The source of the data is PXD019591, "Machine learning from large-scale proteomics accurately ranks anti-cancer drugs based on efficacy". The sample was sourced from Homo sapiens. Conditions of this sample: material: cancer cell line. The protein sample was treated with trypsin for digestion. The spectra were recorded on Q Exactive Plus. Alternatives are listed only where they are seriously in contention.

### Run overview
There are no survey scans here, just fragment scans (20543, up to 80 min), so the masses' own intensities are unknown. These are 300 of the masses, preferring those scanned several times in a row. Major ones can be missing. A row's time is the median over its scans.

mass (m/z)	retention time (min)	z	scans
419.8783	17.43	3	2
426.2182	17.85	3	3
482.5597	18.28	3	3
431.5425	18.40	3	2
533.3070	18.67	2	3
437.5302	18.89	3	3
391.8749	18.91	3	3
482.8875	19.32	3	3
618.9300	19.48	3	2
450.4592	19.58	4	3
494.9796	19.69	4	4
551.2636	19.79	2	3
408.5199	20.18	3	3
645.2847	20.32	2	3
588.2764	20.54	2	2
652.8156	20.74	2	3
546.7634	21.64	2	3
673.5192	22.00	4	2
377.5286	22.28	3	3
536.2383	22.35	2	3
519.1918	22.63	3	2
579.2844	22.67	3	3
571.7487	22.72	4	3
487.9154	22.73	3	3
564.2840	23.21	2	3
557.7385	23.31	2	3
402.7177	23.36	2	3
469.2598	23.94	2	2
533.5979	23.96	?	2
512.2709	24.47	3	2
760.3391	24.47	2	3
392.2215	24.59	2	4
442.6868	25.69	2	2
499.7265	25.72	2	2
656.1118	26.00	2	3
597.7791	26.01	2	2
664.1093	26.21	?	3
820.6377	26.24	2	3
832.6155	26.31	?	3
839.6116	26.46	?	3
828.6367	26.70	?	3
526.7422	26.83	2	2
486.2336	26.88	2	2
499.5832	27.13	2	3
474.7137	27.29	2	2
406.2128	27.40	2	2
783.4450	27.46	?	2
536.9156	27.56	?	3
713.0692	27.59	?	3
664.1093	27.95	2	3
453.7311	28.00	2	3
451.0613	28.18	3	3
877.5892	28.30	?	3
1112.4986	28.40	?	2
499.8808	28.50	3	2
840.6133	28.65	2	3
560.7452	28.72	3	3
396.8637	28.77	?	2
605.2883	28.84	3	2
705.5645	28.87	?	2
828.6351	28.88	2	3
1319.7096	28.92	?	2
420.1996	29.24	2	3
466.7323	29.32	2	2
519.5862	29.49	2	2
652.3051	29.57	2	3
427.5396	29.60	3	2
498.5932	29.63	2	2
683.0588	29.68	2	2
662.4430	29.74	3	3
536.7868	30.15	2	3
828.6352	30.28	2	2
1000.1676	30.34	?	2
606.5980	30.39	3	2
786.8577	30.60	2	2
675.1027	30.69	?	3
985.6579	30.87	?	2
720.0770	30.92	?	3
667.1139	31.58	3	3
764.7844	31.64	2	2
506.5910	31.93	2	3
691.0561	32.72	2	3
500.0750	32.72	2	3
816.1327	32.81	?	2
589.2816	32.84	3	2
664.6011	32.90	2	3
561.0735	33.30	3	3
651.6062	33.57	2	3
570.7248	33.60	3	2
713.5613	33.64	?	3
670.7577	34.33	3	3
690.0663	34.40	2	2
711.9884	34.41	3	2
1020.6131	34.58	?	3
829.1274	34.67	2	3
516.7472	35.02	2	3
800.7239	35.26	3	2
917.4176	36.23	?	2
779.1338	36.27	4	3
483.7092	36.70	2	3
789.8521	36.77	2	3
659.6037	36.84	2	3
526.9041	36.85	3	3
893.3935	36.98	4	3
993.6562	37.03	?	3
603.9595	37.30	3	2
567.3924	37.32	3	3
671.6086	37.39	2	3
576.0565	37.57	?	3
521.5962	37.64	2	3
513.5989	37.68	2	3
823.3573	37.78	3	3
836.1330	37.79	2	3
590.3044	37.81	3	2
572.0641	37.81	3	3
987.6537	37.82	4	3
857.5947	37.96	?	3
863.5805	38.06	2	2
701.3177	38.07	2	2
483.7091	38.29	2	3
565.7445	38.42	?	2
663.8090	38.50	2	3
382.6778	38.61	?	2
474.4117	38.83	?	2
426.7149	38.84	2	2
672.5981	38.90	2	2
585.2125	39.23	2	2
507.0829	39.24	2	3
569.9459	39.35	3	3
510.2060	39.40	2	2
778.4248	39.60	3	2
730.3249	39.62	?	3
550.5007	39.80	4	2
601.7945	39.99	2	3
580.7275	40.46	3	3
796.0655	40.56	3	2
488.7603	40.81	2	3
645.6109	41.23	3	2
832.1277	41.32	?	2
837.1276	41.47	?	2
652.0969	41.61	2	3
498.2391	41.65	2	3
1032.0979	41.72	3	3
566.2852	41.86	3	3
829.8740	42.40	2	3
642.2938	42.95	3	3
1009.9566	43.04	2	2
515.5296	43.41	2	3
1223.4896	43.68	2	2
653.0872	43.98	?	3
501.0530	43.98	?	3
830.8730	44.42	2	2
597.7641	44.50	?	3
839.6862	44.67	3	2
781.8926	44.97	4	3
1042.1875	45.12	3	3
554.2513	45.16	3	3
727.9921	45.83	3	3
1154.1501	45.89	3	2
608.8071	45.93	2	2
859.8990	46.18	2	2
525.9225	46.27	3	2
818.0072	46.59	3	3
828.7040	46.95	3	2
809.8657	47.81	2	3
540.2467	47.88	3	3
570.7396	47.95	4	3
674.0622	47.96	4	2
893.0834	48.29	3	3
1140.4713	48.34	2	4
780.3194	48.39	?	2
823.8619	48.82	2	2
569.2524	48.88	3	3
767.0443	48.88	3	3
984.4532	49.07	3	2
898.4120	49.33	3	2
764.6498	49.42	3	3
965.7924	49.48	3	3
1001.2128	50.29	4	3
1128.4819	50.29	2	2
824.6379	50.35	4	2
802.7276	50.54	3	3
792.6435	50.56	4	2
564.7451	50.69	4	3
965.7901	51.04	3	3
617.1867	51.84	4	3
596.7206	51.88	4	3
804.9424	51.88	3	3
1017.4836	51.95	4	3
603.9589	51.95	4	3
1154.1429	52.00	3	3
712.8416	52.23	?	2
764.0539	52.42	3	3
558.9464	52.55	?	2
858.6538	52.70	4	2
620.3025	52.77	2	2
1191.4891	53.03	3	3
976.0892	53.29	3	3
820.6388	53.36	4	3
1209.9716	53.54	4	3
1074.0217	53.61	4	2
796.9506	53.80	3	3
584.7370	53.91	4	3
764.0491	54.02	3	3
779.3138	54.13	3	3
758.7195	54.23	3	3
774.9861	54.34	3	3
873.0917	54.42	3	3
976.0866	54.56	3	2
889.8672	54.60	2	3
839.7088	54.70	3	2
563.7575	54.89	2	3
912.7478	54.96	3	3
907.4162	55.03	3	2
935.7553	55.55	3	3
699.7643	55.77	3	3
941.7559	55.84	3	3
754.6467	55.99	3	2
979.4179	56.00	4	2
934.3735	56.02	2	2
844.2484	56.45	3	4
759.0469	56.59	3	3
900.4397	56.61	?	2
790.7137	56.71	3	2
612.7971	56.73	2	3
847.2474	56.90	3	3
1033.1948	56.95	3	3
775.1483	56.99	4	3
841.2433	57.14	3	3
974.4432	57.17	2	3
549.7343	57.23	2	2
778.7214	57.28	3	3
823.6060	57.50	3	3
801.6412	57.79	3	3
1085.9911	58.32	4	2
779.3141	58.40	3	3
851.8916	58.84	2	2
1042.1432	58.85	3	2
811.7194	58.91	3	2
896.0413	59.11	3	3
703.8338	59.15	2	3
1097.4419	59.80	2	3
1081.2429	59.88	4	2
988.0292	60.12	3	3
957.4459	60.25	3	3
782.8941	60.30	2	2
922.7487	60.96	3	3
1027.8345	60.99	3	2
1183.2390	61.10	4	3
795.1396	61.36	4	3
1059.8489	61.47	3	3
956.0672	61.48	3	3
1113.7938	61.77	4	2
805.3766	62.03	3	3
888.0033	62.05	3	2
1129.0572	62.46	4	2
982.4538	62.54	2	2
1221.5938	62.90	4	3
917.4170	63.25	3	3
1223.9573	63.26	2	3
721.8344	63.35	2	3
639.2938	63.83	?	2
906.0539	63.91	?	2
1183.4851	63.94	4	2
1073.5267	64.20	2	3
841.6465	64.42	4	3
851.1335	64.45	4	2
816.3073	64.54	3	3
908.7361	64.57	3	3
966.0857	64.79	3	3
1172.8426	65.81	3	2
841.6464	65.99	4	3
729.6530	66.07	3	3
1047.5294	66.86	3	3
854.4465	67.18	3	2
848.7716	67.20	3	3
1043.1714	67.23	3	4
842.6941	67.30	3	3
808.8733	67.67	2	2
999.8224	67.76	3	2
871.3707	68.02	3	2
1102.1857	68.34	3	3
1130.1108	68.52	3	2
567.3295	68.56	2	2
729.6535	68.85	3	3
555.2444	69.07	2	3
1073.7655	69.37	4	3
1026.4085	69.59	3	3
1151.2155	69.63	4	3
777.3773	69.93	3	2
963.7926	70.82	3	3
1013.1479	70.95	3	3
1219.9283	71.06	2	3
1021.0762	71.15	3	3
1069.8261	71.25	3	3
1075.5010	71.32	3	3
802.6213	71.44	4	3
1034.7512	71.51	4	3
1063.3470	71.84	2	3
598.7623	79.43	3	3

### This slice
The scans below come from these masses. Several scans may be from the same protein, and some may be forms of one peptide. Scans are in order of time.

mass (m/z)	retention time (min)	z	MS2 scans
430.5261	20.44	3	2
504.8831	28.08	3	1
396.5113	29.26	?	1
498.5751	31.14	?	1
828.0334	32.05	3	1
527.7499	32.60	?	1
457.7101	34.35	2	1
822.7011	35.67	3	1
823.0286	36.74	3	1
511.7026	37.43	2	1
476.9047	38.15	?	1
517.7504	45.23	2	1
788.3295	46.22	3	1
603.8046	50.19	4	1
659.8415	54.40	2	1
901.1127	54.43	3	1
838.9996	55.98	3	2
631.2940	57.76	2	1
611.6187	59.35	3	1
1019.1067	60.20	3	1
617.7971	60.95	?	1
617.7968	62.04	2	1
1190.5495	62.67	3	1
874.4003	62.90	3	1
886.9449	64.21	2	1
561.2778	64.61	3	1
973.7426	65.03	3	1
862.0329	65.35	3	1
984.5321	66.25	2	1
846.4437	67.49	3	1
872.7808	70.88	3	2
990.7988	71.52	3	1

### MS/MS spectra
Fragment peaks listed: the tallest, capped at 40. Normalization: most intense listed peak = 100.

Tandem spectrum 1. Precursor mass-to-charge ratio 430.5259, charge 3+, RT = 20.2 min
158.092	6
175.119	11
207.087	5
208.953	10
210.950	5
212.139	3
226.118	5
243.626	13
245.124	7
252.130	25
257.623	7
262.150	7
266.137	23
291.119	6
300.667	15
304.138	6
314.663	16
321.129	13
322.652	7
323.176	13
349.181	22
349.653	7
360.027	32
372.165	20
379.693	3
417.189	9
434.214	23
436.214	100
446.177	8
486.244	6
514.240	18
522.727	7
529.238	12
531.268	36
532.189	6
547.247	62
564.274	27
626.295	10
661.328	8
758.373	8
Fragment annotation: 175.12 [y1]; 262.15 [y2]; 349.18 [y3]; 436.21 [y4]; 564.27 [y5]; 661.33 [y6]; 758.37 [y7]; 379.69 [y7²⁺]; 532.19 [b4]; 158.09 [y1-NH3]; 245.12 [y2-NH3]; 547.25 [y5-NH3]; 322.65 [y6-NH3²⁺]; 434.21 [b4-H3PO4]; 531.27 [b5-H3PO4]; 266.14 [b5-H3PO4²⁺]; 314.66 [b6-H3PO4²⁺]; 226.12 [int PQ]
Top candidate: LNHS(+79.97)PPQSSSR
Reliability: firm, 99%
Source protein: RNA-binding protein 26 (RBM26, Q5T8P6)

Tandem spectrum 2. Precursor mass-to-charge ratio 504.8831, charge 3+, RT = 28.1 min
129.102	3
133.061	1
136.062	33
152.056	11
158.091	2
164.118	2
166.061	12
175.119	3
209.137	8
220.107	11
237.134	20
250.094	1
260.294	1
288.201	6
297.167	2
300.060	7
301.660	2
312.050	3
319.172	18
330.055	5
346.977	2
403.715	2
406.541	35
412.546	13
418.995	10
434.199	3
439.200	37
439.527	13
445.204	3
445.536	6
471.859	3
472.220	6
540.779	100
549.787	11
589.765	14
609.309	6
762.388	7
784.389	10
Fragment annotation: 175.12 [y1]; 319.17 [y3]; 434.20 [y4]; 471.86 [y12³⁺]; 237.13 [b2]; 158.09 [y1-NH3]; 784.39 [y8-H3PO4]; 589.77 [y11-H3PO4²⁺]; 209.14 [a2]; 472.22 [parent-H3PO4³⁺]
Top candidate: VHAS(+79.97)RPAS(+79.97)LDSGR
Reliability: good, 90%
Source protein: Girdin (CCDC88A, Q3V6T2)

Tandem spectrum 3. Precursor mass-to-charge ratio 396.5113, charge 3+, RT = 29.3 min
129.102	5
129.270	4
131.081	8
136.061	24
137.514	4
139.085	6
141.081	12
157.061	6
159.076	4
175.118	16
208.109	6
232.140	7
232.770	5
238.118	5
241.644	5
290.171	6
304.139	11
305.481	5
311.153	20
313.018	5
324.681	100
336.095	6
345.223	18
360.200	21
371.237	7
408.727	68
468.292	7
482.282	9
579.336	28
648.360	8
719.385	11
Fragment annotation: 175.12 [y1]; 232.14 [y2]; 345.22 [y3]; 482.28 [y4]; 241.64 [y4²⁺]; 579.34 [y5]; 290.17 [y5²⁺]; 305.48 [y8³⁺]; 159.08 [b2]; 648.36 [y6-H3PO4]; 324.68 [y6-H3PO4²⁺]; 719.39 [y7-H3PO4]; 360.20 [y7-H3PO4²⁺]; 408.73 [y8-H3PO4²⁺]; 131.08 [a2]; 336.10 [int PAS(+79.97)]
Top candidate: ASDPAS(+79.97)PHIGR
Reliability: firm, 99%
Source protein: Supervillin (SVIL, O95425)

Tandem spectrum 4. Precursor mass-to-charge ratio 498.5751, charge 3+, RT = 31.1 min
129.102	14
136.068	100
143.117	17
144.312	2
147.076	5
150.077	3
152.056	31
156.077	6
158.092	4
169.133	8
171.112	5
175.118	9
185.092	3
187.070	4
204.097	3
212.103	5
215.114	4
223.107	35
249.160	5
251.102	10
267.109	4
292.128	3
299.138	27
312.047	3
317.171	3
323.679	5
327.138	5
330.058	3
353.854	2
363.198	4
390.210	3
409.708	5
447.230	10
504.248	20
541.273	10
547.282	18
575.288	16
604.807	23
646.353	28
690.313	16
Fragment annotation: 175.12 [y1]; 390.21 [y4]; 447.23 [y5]; 504.25 [y6]; 575.29 [y7]; 690.31 [y8]; 409.71 [y9²⁺]; 171.11 [b2]; 158.09 [y1-NH3]; 215.11 [y2-NH3]; 143.12 [a2]
Top candidate: GLQT(+79.97)PVKDAGGGTGR
Reliability: firm, 99%
Source protein: Synemin (SYNM, O15061)

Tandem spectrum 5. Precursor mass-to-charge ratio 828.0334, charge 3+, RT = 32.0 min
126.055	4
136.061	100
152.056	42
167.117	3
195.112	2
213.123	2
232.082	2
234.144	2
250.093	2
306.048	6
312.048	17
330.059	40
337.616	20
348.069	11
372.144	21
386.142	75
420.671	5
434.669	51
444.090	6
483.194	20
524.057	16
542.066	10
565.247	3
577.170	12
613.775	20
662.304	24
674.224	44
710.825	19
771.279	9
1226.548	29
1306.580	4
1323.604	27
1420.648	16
Fragment annotation: 234.14 [y2]; 565.25 [y10²⁺]; 1226.55 [y11]; 613.78 [y11²⁺]; 1323.60 [y12]; 662.30 [y12²⁺]; 1420.65 [y13]; 710.83 [y13²⁺]; 577.17 [b5]; 674.22 [b6]; 771.28 [b7]; 1306.58 [y12-NH3]
Top candidate: M(+15.99)GPDC(+57.02)PPPPPPPPPNNNNNNNSK
Reliability: good, 90%
Source protein: a variant or close relative of Isoform 4 of Retrotransposon-derived protein PEG10 (PEG10, Q86TG7-4)

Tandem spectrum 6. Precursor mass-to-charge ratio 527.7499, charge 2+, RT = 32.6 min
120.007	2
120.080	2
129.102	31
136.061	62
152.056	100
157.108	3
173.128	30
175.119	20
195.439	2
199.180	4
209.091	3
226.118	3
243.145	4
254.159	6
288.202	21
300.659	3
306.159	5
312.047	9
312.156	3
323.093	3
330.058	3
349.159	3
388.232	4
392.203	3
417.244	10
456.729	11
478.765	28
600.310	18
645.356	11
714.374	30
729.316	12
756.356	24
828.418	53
Fragment annotation: 175.12 [y1]; 288.20 [y2]; 417.24 [y3]; 645.36 [y5]; 243.15 [b2]; 157.11 [y1-H2O]; 714.37 [y6-H3PO4]; 828.42 [y7-H3PO4]; 226.12 [b2-NH3]; 478.77 [parent-H3PO4²⁺]
Top candidate: KNS(+79.97)LDELR
Reliability: firm, 98%
Source protein: CD2-associated protein (CD2AP, Q9Y5K6)

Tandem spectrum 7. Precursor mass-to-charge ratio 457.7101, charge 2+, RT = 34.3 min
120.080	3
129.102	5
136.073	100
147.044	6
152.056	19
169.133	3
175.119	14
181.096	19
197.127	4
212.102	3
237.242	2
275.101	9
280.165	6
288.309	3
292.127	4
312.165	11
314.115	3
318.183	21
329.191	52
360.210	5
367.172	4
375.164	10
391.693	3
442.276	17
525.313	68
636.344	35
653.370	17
Fragment annotation: 175.12 [y1]; 329.19 [y3]; 442.28 [y4]; 292.13 [b2]; 312.17 [y3-NH3]; 525.31 [y5-H3PO4]; 653.37 [y6-H3PO4]; 367.17 [y6-H2O²⁺]; 275.10 [b2-NH3]; 375.16 [b3-H3PO4]; 136.07 [imm(Y)]
Top candidate: YQT(+79.97)LPGR
Reliability: good, 90%
Source protein: Pleckstrin homology domain-containing family A member 7 (PLEKHA7, Q6IQ23)

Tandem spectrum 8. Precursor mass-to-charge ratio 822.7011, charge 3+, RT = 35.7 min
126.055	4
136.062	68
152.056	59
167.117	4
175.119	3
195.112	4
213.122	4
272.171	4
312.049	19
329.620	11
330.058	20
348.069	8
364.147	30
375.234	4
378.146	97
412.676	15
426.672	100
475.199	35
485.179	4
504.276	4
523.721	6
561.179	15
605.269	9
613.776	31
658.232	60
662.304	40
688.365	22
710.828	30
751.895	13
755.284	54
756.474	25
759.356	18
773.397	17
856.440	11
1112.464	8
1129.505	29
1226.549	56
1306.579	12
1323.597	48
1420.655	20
Relative to scan 5, this peptide measures about 16.00 Da lighter. Shared peaks include that scan's y11, y11²⁺, y12, y12²⁺, y13 and y13²⁺. Moved by the same mass: that scan's b5 to 561.18, b6 to 658.23, b7 to 755.28.
Fragment annotation: 1129.51 [y10]; 1226.55 [y11]; 613.78 [y11²⁺]; 1323.60 [y12]; 662.30 [y12²⁺]; 1420.66 [y13]; 710.83 [y13²⁺]; 759.36 [y14²⁺]; 561.18 [b5]; 658.23 [b6]; 755.28 [b7]; 1112.46 [y10-NH3]; 605.27 [y11-NH3²⁺]; 1306.58 [y12-NH3]; 167.12 [int PP-CO]; 195.11 [int PP]
Top candidate: MGPDC(+57.02)PPPPPPPPPNNNNNNNSK
Reliability: good, 90%
Source protein: a variant or close relative of Isoform 4 of Retrotransposon-derived protein PEG10 (PEG10, Q86TG7-4)

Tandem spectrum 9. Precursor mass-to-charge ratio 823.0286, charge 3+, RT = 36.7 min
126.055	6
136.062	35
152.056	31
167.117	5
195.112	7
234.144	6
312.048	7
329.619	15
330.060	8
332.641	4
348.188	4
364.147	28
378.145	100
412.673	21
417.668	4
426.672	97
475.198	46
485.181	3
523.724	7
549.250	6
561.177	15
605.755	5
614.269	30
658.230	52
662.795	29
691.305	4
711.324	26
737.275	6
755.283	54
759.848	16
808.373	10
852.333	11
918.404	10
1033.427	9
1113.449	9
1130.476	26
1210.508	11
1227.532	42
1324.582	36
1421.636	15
Fragment annotation: 234.14 [y2]; 348.19 [y3]; 691.31 [y6]; 1033.43 [y9]; 1130.48 [y10]; 1227.53 [y11]; 614.27 [y11²⁺]; 1324.58 [y12]; 662.80 [y12²⁺]; 1421.64 [y13]; 711.32 [y13²⁺]; 759.85 [y14²⁺]; 808.37 [y15²⁺]; 561.18 [b5]; 658.23 [b6]; 755.28 [b7]; 852.33 [b8]; 1113.45 [y10-NH3]; 1210.51 [y11-NH3]; 605.76 [y11-NH3²⁺]; 737.28 [b7-H2O]; 167.12 [int PP-CO]; 195.11 [int PP]
Top candidate: MGPDC(+57.02)PPPPPPPPPNNNN(+0.98)NNNSK
Reliability: speculative, 25%
Not ruled out: MGPDC(+57.02)PPPPPPPPPNNNNNN(+0.98)NSK, speculative, 25%; MGPDC(+57.02)PPPPPPPPPNNNNN(+0.98)NNSK, speculative, 20%; MGPDC(+57.02)PPPPPPPPPN(+0.98)NNNNNNSK, speculative, 15%
Source protein: a variant or close relative of Isoform 4 of Retrotransposon-derived protein PEG10 (PEG10, Q86TG7-4), if the peptide is right

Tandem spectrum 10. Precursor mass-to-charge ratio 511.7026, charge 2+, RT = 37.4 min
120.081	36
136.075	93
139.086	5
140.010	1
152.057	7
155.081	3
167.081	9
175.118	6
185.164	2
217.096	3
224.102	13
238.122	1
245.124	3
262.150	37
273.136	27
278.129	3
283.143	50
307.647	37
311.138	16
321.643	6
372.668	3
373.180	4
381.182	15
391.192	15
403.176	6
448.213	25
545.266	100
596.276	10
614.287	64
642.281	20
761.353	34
Fragment annotation: 175.12 [y1]; 262.15 [y2]; 391.19 [y3]; 448.21 [y4]; 545.27 [y5]; 273.14 [y5²⁺]; 311.14 [b2]; 245.12 [y2-NH3]; 373.18 [y3-H2O]; 614.29 [y6-H3PO4]; 307.65 [y6-H3PO4²⁺]; 761.35 [y7-H3PO4]; 381.18 [y7-H3PO4²⁺]; 283.14 [a2]; 155.08 [int PG]; 120.08 [imm(F)]; 136.08 [imm(Y)]
Top candidate: YFS(+79.97)PGESR
Reliability: firm, 99%
Source protein: Supervillin (SVIL, O95425)

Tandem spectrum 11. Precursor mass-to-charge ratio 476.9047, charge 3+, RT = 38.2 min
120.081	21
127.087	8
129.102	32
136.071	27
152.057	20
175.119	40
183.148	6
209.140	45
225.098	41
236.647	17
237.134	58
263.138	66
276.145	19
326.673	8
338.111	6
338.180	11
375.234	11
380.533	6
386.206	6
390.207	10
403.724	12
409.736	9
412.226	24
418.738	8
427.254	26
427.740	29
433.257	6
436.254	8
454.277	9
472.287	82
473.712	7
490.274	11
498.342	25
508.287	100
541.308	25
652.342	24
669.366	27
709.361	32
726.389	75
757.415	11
Fragment annotation: 175.12 [y1]; 375.23 [y3]; 472.29 [y4]; 236.65 [y4²⁺]; 237.13 [b2]; 338.18 [b3]; 508.29 [b5]; 454.28 [y4-H2O]; 541.31 [y5-H3PO4]; 669.37 [y6-H3PO4]; 726.39 [y7-H3PO4]; 412.23 [y8-H3PO4²⁺]; 433.26 [b4-H2O]; 490.27 [b5-H2O]; 209.14 [a2]
Top candidate: HVTLGPGQS(+79.97)PLSR
Reliability: firm, 99%
Source protein: Synemin (SYNM, O15061)

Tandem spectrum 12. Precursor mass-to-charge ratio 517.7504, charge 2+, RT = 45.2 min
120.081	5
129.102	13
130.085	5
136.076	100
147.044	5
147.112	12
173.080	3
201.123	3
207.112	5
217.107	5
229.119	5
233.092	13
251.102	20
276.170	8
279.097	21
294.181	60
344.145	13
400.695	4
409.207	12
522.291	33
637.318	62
Fragment annotation: no assignments
Top candidate: no peptide assigned

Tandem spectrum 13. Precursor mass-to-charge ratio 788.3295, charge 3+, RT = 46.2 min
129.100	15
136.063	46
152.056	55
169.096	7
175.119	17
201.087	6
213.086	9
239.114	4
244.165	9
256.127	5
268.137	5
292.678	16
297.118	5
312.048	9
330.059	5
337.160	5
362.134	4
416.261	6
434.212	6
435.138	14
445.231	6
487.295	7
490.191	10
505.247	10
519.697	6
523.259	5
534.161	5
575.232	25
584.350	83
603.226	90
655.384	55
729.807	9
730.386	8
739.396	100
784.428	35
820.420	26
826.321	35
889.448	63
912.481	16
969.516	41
Fragment annotation: 175.12 [y1]; 416.26 [y4]; 487.30 [y5]; 584.35 [y6]; 292.68 [y6²⁺]; 655.38 [y7]; 784.43 [y8]; 912.48 [y10]; 969.52 [y11]; 268.14 [b2]; 435.14 [b3]; 603.23 [b5]; 337.16 [b3-H3PO4]; 434.21 [b4-H3PO4]; 505.25 [b5-H3PO4]; 826.32 [b8-H3PO4]; 519.70 [b10-H3PO4²⁺]; 575.23 [a5]; 169.10 [int PA]; 201.09 [int AE]; 213.09 [int PD]; 534.16 [int PGS(+79.97)PD]
Top candidate: (-17.03)-QRS(+79.97)PAPGS(+79.97)PDEEGGAEAPAAGIR
Reliability: firm, 99%
Source protein: Synemin (SYNM, O15061)

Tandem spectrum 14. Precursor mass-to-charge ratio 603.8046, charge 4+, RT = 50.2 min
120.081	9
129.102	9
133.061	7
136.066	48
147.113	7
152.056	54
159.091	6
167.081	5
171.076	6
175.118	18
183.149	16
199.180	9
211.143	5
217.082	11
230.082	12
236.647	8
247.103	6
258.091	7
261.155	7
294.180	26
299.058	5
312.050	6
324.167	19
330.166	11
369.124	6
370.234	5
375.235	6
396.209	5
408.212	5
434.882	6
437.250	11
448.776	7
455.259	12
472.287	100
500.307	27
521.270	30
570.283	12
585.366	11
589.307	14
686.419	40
Fragment annotation: 175.12 [y1]; 375.24 [y3]; 472.29 [y4]; 236.65 [y4²⁺]; 585.37 [y5]; 686.42 [y6]; 448.78 [y8²⁺]; 324.17 [b3]; 437.25 [b4]; 455.26 [y4-NH3]
Top candidate: SVHIST(+79.97)PEKEPC(+57.02)APLTIPSIR
Reliability: fair, 70%
Not ruled out: SVHIS(+79.97)TPEKEPC(+57.02)APLTIPSIR, speculative, 20%
Source protein: Protein ITPRID2 (ITPRID2, P28290)

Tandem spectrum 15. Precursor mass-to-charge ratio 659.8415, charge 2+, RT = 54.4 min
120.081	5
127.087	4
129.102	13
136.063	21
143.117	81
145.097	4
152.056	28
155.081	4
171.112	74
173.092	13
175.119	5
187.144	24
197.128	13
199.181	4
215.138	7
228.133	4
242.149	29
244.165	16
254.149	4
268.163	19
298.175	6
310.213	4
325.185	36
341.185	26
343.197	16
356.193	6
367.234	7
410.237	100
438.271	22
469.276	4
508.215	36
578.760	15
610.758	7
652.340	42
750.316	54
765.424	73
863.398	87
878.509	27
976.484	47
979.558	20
Fragment annotation: no assignments
Top candidate: not identified

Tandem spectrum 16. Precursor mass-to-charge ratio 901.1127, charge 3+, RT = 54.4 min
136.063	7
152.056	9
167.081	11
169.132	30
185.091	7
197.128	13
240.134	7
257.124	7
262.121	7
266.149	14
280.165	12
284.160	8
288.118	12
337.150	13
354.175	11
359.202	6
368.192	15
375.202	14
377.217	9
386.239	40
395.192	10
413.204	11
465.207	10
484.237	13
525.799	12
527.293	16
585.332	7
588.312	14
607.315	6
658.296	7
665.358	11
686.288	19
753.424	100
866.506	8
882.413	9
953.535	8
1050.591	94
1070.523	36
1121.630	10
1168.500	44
Fragment annotation: 386.24 [y4]; 585.33 [y6]; 753.42 [y8]; 377.22 [y8²⁺]; 866.51 [y9]; 953.54 [y10]; 1050.59 [y11]; 525.80 [y11²⁺]; 1121.63 [y12]; 1168.50 [b11]; 337.15 [b3-H2O]; 465.21 [b4-H2O]; 1070.52 [b11-H3PO4]; 167.08 [int PS-H2O]; 169.13 [int PV-CO]; 185.09 [int PS]; 197.13 [int PV]; 240.13 [int PAA]; 257.12 [int QQ]; 266.15 [int PVS-H2O]; 284.16 [int PVS]; 288.12 [int SEA]; 354.18 [int PQQ]; 368.19 [int PAAQ]; 413.20 [int PVSE]; 484.24 [int PVSEA]
Top candidate: EPQQPPS(+79.97)PGGLPVSEAPSLPAAQPAAK
Reliability: good, 85%
Not ruled out: EPQQPPSPGGLPVS(+79.97)EAPSLPAAQPAAK, speculative, 5%
Source protein: Formin-2 (FMN2, Q9NZ56)

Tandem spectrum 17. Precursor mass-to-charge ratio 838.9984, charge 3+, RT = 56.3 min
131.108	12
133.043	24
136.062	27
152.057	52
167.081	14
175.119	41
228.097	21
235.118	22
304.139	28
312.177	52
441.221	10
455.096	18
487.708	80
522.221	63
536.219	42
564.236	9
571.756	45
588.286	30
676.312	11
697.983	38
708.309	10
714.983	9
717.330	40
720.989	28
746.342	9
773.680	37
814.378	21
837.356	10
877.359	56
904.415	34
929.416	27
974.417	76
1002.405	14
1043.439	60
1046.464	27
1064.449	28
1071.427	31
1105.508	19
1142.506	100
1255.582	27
Fragment annotation: 175.12 [y1]; 312.18 [y2]; 441.22 [y3]; 588.29 [y4]; 717.33 [y5]; 877.36 [y6]; 974.42 [y7]; 487.71 [y7²⁺]; 1043.44 [y8-H3PO4]; 522.22 [y8-H3PO4²⁺]; 1142.51 [y9-H3PO4]; 571.76 [y9-H3PO4²⁺]; 1255.58 [y10-H3PO4]; 708.31 [y11-H3PO4²⁺]; 929.42 [y15-H3PO4²⁺]; 1046.46 [y17-H3PO4²⁺]; 228.10 [b3-H3PO4]; 676.31 [b7-H3PO4]; 904.42 [b9-H3PO4]; 1064.45 [b10-H3PO4]; 235.12 [int PH]; 564.24 [int PHDVD]; 133.04 [imm(C(cam))]
Top candidate: SAS(+79.97)PHDVDLC(+57.02)LVS(+79.97)PC(+57.02)EFEHR
Reliability: fair, 80%
Not ruled out: S(+79.97)ASPHDVDLC(+57.02)LVS(+79.97)PC(+57.02)EFEHR, speculative, 15%
Source protein: Microtubule-associated protein 1S (MAP1S, Q66K74)

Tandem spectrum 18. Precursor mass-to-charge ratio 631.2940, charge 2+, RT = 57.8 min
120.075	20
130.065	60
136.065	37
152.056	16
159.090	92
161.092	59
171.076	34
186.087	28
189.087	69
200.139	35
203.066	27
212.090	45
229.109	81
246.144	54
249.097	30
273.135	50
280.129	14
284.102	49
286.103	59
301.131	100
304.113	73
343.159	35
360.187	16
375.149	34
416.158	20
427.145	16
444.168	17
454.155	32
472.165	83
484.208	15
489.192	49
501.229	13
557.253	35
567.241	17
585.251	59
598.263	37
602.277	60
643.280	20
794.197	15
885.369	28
Fragment annotation: 246.14 [y2]; 360.19 [y3]; 189.09 [b2]; 304.11 [b3]; 375.15 [b4]; 489.19 [b5]; 602.28 [b6]; 343.16 [y3-NH3]; 643.28 [y5-NH3]; 171.08 [b2-H2O]; 286.10 [b3-H2O]; 472.17 [b5-NH3]; 585.25 [b6-NH3]; 885.37 [b8-NH3]; 161.09 [a2]; 186.09 [int AN]; 203.07 [int SD]; 273.14 [int NW-CO]; 301.13 [int NW]; 159.09 [imm(W)]
Top candidate: TSDANINWNNL
Reliability: firm, 99%
Source protein: Serotransferrin (TF, Q29443, Bos taurus), a common contaminant

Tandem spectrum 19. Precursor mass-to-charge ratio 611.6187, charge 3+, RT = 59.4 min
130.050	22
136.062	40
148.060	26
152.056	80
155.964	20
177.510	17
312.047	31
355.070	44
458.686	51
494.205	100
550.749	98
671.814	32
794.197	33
Fragment annotation: 148.06 [y1]; 458.69 [b8²⁺]; 494.21 [b9²⁺]; 550.75 [b10²⁺]; 671.81 [b12²⁺]; 130.05 [y1-H2O]
Top candidate: RGSS(+79.97)PDVHALLEITEE
Reliability: fair, 70%
Not ruled out: RGS(+79.97)SPDVHALLEITEE, speculative, 15%
Source protein: Caveolae-associated protein 1 (CAVIN1, Q6NZI2)

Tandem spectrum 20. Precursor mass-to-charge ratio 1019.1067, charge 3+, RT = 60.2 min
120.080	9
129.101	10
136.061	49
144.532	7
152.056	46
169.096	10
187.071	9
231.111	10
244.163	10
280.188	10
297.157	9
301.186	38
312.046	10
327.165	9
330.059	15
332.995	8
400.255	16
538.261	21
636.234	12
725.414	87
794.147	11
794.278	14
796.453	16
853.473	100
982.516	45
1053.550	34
Fragment annotation: 244.16 [y2]; 301.19 [y3]; 400.26 [y4]; 725.41 [y7]; 796.45 [y8]; 853.47 [y9]; 982.52 [y10]; 1053.55 [y11]; 129.10 [y1-H2O]; 327.17 [b4-H3PO4]; 636.23 [b6-H3PO4]; 169.10 [int AP]; 187.07 [int DA]
Top candidate: TGS(+79.97)VQT(+79.97)PPDLESSEEVDAAEGAPEVVGPK
Reliability: tentative, 40%
Not ruled out: T(+79.97)GSVQT(+79.97)PPDLESSEEVDAAEGAPEVVGPK, speculative, 30%
Source protein: Protein ITPRID2 (ITPRID2, P28290), if the peptide is right

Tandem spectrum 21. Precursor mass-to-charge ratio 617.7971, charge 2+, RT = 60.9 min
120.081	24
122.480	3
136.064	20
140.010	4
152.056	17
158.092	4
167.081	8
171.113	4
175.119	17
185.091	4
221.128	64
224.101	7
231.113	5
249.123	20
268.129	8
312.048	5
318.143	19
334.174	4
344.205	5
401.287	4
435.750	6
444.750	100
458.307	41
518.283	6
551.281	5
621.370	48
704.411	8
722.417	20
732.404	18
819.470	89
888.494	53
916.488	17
Fragment annotation: 175.12 [y1]; 401.29 [y3]; 458.31 [y4]; 621.37 [y5]; 722.42 [y6]; 819.47 [y7]; 249.12 [b2]; 158.09 [y1-NH3]; 704.41 [y6-H2O]; 888.49 [y8-H3PO4]; 444.75 [y8-H3PO4²⁺]; 518.28 [y9-H3PO4²⁺]; 231.11 [b2-H2O]; 318.14 [b3-H3PO4]; 221.13 [a2]; 171.11 [int GL]; 334.17 [int YGL]; 120.08 [imm(F)]
Top candidate: TFS(+79.97)PTYGLLR
Reliability: firm, 99%
Source protein: Synemin (SYNM, O15061)

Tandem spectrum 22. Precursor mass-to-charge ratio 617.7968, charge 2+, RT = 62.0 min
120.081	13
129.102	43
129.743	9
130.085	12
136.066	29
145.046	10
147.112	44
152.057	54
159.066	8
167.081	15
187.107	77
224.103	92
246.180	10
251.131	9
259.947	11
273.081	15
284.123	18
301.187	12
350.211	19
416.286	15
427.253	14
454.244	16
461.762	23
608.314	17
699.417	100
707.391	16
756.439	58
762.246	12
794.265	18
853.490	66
Fragment annotation: 147.11 [y1]; 246.18 [y2]; 416.29 [y4]; 699.42 [y6]; 350.21 [y6²⁺]; 756.44 [y7]; 853.49 [y8]; 427.25 [y8²⁺]; 129.10 [y1-H2O]; 130.09 [y1-NH3]; 461.76 [y9-H3PO4²⁺]; 284.12 [b3-H3PO4]; 187.11 [a2]; 454.24 [int PWGL]; 608.31 [int PGPWGL]
Top candidate: DVS(+79.97)PGPWGLVK
Reliability: firm, 99%
Source protein: Synemin (SYNM, O15061)

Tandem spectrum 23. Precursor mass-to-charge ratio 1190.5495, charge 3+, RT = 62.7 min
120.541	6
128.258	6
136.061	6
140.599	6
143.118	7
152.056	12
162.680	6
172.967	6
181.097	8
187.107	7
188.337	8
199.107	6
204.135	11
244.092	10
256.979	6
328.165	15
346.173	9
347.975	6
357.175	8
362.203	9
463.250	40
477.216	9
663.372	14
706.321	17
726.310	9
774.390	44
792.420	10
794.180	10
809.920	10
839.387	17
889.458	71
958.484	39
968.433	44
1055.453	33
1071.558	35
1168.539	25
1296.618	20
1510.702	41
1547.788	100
Fragment annotation: 204.14 [y2]; 362.20 [y4]; 463.25 [y5]; 663.37 [y7]; 792.42 [y8]; 889.46 [y9]; 726.31 [b7]; 839.39 [b8]; 968.43 [b9]; 1055.45 [b10]; 1168.54 [b11]; 1296.62 [b12]; 706.32 [b13²⁺]; 1510.70 [b14]; 187.11 [y2-NH3]; 774.39 [y8-H2O]; 958.48 [y10-H3PO4]; 1071.56 [y11-H3PO4]; 1547.79 [y15-H3PO4]; 809.92 [y16-H3PO4²⁺]; 143.12 [a2]; 181.10 [int PT-H2O]; 199.11 [int PT]; 244.09 [int QD]; 357.18 [int LQD]; 477.22 [int PTFM]
Top candidate: GISEDSHLESLQDVGQSAAPTFMIS(+79.97)PETVTGTGK
Reliability: firm, 99%
Source protein: Microtubule-associated protein 4 (MAP4, P27816)

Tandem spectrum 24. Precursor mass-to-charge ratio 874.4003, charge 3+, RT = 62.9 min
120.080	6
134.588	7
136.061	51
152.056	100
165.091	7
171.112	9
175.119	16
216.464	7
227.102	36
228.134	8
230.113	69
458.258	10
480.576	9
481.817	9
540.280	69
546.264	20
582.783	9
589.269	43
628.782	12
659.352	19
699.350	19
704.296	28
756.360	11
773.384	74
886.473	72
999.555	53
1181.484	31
Fragment annotation: 175.12 [y1]; 546.26 [y4]; 659.35 [y5]; 773.38 [y6]; 886.47 [y7]; 999.56 [y8]; 699.35 [b6]; 756.36 [b7]
Top candidate: DYALHVGDGSS(+79.97)DPEVLLNIENQR
Reliability: tentative, 55%
Not ruled out: DYALHVGDGS(+79.97)SDPEVLLNIENQR, speculative, 30%
Source protein: Supervillin (SVIL, O95425)

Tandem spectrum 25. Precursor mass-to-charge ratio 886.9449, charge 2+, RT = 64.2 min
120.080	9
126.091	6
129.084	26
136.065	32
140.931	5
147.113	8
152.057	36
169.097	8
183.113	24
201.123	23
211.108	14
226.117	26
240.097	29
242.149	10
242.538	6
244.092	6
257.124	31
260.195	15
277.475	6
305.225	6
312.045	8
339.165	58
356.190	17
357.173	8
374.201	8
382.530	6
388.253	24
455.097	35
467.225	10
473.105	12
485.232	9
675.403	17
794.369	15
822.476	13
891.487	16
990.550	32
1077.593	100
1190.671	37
Fragment annotation: 147.11 [y1]; 260.20 [y2]; 388.25 [y3]; 675.40 [y6]; 822.48 [y7]; 357.17 [b3]; 485.23 [b4]; 891.49 [y8-H3PO4]; 990.55 [y9-H3PO4]; 1077.59 [y10-H3PO4]; 1190.67 [y11-H3PO4]; 211.11 [b2-H2O]; 339.17 [b3-H2O]; 467.23 [b4-H2O]; 201.12 [a2]; 242.15 [int QL]; 257.12 [int QQ]; 356.19 [int VQQ]; 120.08 [imm(F)]
Top candidate: EVQQLSVS(+79.97)FSSLQIK
Reliability: good, 95%
Source protein: Hepatitis A virus cellular receptor 1 (HAVCR1, Q96D42)

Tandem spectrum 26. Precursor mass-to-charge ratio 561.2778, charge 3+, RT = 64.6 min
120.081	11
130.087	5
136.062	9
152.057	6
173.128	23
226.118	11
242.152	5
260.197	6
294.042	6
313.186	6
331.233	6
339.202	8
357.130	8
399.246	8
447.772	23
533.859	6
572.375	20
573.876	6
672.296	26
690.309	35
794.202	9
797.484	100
Fragment annotation: 260.20 [y2]; 331.23 [y3]; 572.38 [y5]; 797.48 [y7]; 399.25 [y7²⁺]; 447.77 [y8²⁺]; 130.09 [y1-NH3]; 690.31 [b7-H3PO4]; 226.12 [int PQ]; 313.19 [int LQA]; 339.20 [int PQL]; 120.08 [imm(F)]
Top candidate: S(+79.97)LSDFTGPPQLQALK
Reliability: tentative, 45%
Not ruled out: SLS(+79.97)DFTGPPQLQALK, speculative, 30%; SLSDFT(+79.97)GPPQLQALK, speculative, 15%
Source protein: Supervillin (SVIL, O95425)

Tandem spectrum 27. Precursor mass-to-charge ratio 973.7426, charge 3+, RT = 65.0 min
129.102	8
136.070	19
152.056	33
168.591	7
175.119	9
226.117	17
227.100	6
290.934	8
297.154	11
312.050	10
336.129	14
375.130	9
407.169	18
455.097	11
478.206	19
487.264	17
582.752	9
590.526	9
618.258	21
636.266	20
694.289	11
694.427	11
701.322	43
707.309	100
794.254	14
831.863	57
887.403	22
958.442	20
Fragment annotation: 175.12 [y1]; 701.32 [y5]; 887.40 [y6]; 958.44 [y7]; 831.86 [y13²⁺]; 336.13 [b3]; 407.17 [b4]; 478.21 [b5]; 636.27 [b7]; 707.31 [b8]; 618.26 [b7-H2O]; 226.12 [int PQ]; 297.15 [int APQ]
Top candidate: (-17.03)-QSHAASAAPQASS(+79.97)PPDYTMAWAEYYR
Reliability: fair, 70%
Not ruled out: (-17.03)-QSHAASAAPQAS(+79.97)SPPDYTMAWAEYYR, speculative, 15%
Source protein: Far upstream element-binding protein 3 (FUBP3, Q96I24)

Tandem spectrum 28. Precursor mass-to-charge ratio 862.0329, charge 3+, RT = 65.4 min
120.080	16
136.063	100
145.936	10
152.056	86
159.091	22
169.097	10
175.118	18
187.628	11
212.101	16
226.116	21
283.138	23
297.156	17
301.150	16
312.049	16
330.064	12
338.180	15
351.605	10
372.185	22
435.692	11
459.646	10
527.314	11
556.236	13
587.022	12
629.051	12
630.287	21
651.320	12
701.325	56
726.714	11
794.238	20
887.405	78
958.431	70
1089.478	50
Fragment annotation: 175.12 [y1]; 338.18 [y2]; 630.29 [y4]; 701.33 [y5]; 887.41 [y6]; 958.43 [y7]; 1089.48 [y8]; 301.15 [b4]; 372.19 [b5]; 435.69 [y6-NH3²⁺]; 212.10 [b3-H2O]; 283.14 [b4-H2O]; 169.10 [int AP]; 226.12 [int PQ]; 297.16 [int APQ]; 159.09 [imm(W)]
Top candidate: AASAAPQASS(+79.97)PPDYTMAWAEYYR
Reliability: tentative, 60%
Not ruled out: AASAAPQAS(+79.97)SPPDYTMAWAEYYR, speculative, 15%; AASAAPQASSPPDY(+79.97)TMAWAEYYR, speculative, 5%; AASAAPQASSPPDYT(+79.97)MAWAEYYR, speculative, 5%
Source protein: Far upstream element-binding protein 3 (FUBP3, Q96I24)

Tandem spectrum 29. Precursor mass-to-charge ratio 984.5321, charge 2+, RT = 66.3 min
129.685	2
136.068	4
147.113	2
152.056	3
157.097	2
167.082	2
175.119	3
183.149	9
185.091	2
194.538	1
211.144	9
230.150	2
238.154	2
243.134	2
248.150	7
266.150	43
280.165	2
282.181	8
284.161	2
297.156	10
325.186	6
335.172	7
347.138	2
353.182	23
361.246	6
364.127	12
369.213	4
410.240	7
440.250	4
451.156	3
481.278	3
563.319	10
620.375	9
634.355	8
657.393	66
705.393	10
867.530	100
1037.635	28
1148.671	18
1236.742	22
Fragment annotation: 147.11 [y1]; 361.25 [y3]; 657.39 [y6]; 867.53 [y8]; 1037.64 [y10]; 1236.74 [y12]; 364.13 [b3]; 451.16 [b4]; 230.15 [y2-H2O]; 1148.67 [y11-NH3]; 167.08 [b2-H3PO4]; 266.15 [b3-H3PO4]; 353.18 [b4-H3PO4]; 563.32 [b6-H3PO4]; 634.36 [b7-H3PO4]; 705.39 [b8-H3PO4]; 157.10 [int SP-CO]; 183.15 [int PL-CO]; 185.09 [int SP]; 211.14 [int PL]; 282.18 [int PLA]; 284.16 [int PVS]; 297.16 [int PAQ]; 369.21 [int SPLA]; 410.24 [int LPAQ]; 481.28 [int PLAAQ]; 620.38 [int PLPAQL]
Top candidate: S(+79.97)PVSPLAAQGIPLPAQLTK
Reliability: fair, 80%
Not ruled out: SPVS(+79.97)PLAAQGIPLPAQLTK, speculative, 15%
Source protein: BTB/POZ domain-containing protein KCTD15 (KCTD15, Q96SI1)

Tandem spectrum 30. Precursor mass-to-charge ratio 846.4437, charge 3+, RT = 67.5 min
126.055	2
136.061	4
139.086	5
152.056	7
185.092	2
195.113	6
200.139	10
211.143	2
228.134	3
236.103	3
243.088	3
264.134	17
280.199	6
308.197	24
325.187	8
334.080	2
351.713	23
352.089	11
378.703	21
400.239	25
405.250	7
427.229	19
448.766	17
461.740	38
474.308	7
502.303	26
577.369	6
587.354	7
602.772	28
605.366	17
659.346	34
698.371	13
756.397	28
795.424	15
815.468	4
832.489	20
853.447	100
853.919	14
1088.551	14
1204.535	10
Fragment annotation: 659.35 [y6]; 756.40 [y7]; 378.70 [y7²⁺]; 853.45 [y8]; 427.23 [y8²⁺]; 1204.54 [y11]; 602.77 [y11²⁺]; 228.13 [b2]; 325.19 [b3]; 832.49 [b8]; 461.74 [y9-H3PO4²⁺]; 815.47 [b8-NH3]; 200.14 [a2]; 185.09 [int PS]; 195.11 [int PP]; 211.14 [int LP]; 308.20 [int LPP]; 334.08 [int PSS(+79.97)-H2O]; 352.09 [int PSS(+79.97)]; 405.25 [int PPLP]; 502.30 [int PPPPL]; 605.37 [int PPLPSL]
Top candidate: NLPPLPSLPPPPLPSS(+79.97)PPPSSVNR
Reliability: fair, 75%
Not ruled out: NLPPLPSLPPPPLPS(+79.97)SPPPSSVNR, speculative, 15%
Source protein: DENN domain-containing protein 2A (DENND2A, Q9ULE3)

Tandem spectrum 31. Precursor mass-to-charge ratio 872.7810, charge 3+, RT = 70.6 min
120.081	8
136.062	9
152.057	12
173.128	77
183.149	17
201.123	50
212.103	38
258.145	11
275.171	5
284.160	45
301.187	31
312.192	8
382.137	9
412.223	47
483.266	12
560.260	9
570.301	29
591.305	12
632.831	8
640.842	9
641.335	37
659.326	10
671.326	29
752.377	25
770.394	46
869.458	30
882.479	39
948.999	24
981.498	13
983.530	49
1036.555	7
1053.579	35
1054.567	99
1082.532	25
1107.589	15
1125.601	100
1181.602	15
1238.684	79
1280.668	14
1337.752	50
Fragment annotation: 275.17 [y2]; 483.27 [y4]; 570.30 [y5]; 641.34 [y6]; 882.48 [y8]; 983.53 [y9]; 1054.57 [y10]; 1125.60 [y11]; 1238.68 [y12]; 1337.75 [y13]; 949.00 [y18²⁺]; 201.12 [b2]; 382.14 [b3]; 258.15 [y2-NH3]; 1036.56 [y10-H2O]; 1107.59 [y11-H2O]; 284.16 [b3-H3PO4]; 1082.53 [b10-H3PO4]; 1181.60 [b11-H3PO4]; 1280.67 [b12-H3PO4]; 173.13 [a2]; 312.19 [int PIT]; 671.33 [int PITTEE]
Top candidate: SLT(+79.97)QPITTEEVVIAATLQASAHQK
Reliability: good, 90%
Not ruled out: S(+79.97)LTQPITTEEVVIAATLQASAHQK, speculative, 10%
Source protein: a variant or close relative of Supervillin (SVIL, O95425)

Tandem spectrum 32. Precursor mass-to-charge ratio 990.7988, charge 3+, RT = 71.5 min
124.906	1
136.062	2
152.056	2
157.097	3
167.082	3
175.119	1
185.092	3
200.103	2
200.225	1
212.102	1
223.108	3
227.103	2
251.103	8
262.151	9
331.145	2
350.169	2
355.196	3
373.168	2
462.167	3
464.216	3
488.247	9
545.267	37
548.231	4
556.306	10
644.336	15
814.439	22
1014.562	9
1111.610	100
Fragment annotation: 175.12 [y1]; 262.15 [y2]; 488.25 [y4]; 545.27 [y5]; 644.34 [y6]; 814.44 [y8]; 1014.56 [y10]; 1111.61 [y11]; 556.31 [y11²⁺]; 251.10 [b2]; 350.17 [b3]; 548.23 [b5-H3PO4]; 223.11 [a2]; 157.10 [int VG]; 167.08 [int PS-H2O]; 185.09 [int PS]; 200.10 [int AQ]; 227.10 [int EP]; 331.15 [int MAQ]; 355.20 [int PSLG]
Top candidate: SYVS(+79.97)EPELATLSGDMAQPSLGLVGPESR
Reliability: tentative, 55%
Not ruled out: SYVSEPELATLS(+79.97)GDMAQPSLGLVGPESR, speculative, 20%; SYVSEPELAT(+79.97)LSGDMAQPSLGLVGPESR, speculative, 15%
Source protein: Pleckstrin homology domain-containing family A member 7 (PLEKHA7, Q6IQ23)

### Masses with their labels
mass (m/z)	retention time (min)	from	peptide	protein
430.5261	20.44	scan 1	LNHS(+79.97)PPQSSSR	RBM26
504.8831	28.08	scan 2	VHAS(+79.97)RPAS(+79.97)LDSGR	CCDC88A
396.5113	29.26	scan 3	ASDPAS(+79.97)PHIGR	SVIL
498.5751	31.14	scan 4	GLQT(+79.97)PVKDAGGGTGR	SYNM
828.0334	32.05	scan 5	M(+15.99)GPDC(+57.02)PPPPPPPPPNNNNNNNSK	a variant or close relative of PEG10
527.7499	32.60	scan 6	KNS(+79.97)LDELR	CD2AP
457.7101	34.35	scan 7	YQT(+79.97)LPGR	PLEKHA7
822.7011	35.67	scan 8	MGPDC(+57.02)PPPPPPPPPNNNNNNNSK	a variant or close relative of PEG10
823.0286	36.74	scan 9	MGPDC(+57.02)PPPPPPPPPNNNN(+0.98)NNNSK (only a guess)	a variant or close relative of PEG10, if the peptide is right
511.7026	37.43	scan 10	YFS(+79.97)PGESR	SVIL
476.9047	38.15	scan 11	HVTLGPGQS(+79.97)PLSR	SYNM
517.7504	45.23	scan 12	unassigned	-
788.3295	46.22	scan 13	(-17.03)-QRS(+79.97)PAPGS(+79.97)PDEEGGAEAPAAGIR	SYNM
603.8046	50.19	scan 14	SVHIST(+79.97)PEKEPC(+57.02)APLTIPSIR (site uncertain)	ITPRID2
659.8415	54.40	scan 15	unassigned	-
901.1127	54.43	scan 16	EPQQPPS(+79.97)PGGLPVSEAPSLPAAQPAAK (site uncertain)	FMN2
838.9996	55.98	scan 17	SAS(+79.97)PHDVDLC(+57.02)LVS(+79.97)PC(+57.02)EFEHR (site uncertain)	MAP1S
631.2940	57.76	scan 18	TSDANINWNNL	TF of Bos taurus, a contaminant
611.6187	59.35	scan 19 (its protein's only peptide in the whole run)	RGSS(+79.97)PDVHALLEITEE (site uncertain)	CAVIN1 (rests on one peptide)
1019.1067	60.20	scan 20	TGS(+79.97)VQT(+79.97)PPDLESSEEVDAAEGAPEVVGPK (only a guess)	ITPRID2, if the peptide is right
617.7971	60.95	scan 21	TFS(+79.97)PTYGLLR	SYNM
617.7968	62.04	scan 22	DVS(+79.97)PGPWGLVK	SYNM
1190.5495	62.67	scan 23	GISEDSHLESLQDVGQSAAPTFMIS(+79.97)PETVTGTGK	MAP4
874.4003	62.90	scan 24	DYALHVGDGSS(+79.97)DPEVLLNIENQR (site uncertain)	SVIL
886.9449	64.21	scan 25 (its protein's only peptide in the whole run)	EVQQLSVS(+79.97)FSSLQIK	HAVCR1 (rests on one peptide)
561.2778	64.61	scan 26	S(+79.97)LSDFTGPPQLQALK (site uncertain)	SVIL
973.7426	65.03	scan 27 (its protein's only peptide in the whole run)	(-17.03)-QSHAASAAPQASS(+79.97)PPDYTMAWAEYYR (site uncertain)	FUBP3 (rests on one peptide)
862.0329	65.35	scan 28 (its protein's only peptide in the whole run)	AASAAPQASS(+79.97)PPDYTMAWAEYYR (site uncertain)	FUBP3 (rests on one peptide)
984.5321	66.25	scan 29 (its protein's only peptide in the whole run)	S(+79.97)PVSPLAAQGIPLPAQLTK (site uncertain)	KCTD15 (rests on one peptide)
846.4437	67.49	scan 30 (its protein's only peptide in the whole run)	NLPPLPSLPPPPLPSS(+79.97)PPPSSVNR (site uncertain)	DENND2A (rests on one peptide)
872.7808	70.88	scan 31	SLT(+79.97)QPITTEEVVIAATLQASAHQK (site uncertain)	a variant or close relative of SVIL
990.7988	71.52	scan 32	SYVS(+79.97)EPELATLSGDMAQPSLGLVGPESR (site uncertain)	PLEKHA7

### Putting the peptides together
- Scans 3, 10, 24, 26 and 31: 5 peptides of Supervillin (SVIL, O95425) or of its close relatives.
- Scans 4, 11, 13, 21 and 22: 5 peptides of Synemin (SYNM, O15061). These scans cover residues 427-436, 595-609, 775-785, 1042-1064 and 1173-1185 of its 1565 residues.
- Scans 7 and 32: 2 peptides of Pleckstrin homology domain-containing family A member 7 (PLEKHA7, Q6IQ23). These scans cover residues 983-1017 of its 1121 residues.
- Scans 27 and 28: 2 peptides of Far upstream element-binding protein 3 (FUBP3, Q96I24). These scans cover residues 527-552 of its 572 residues.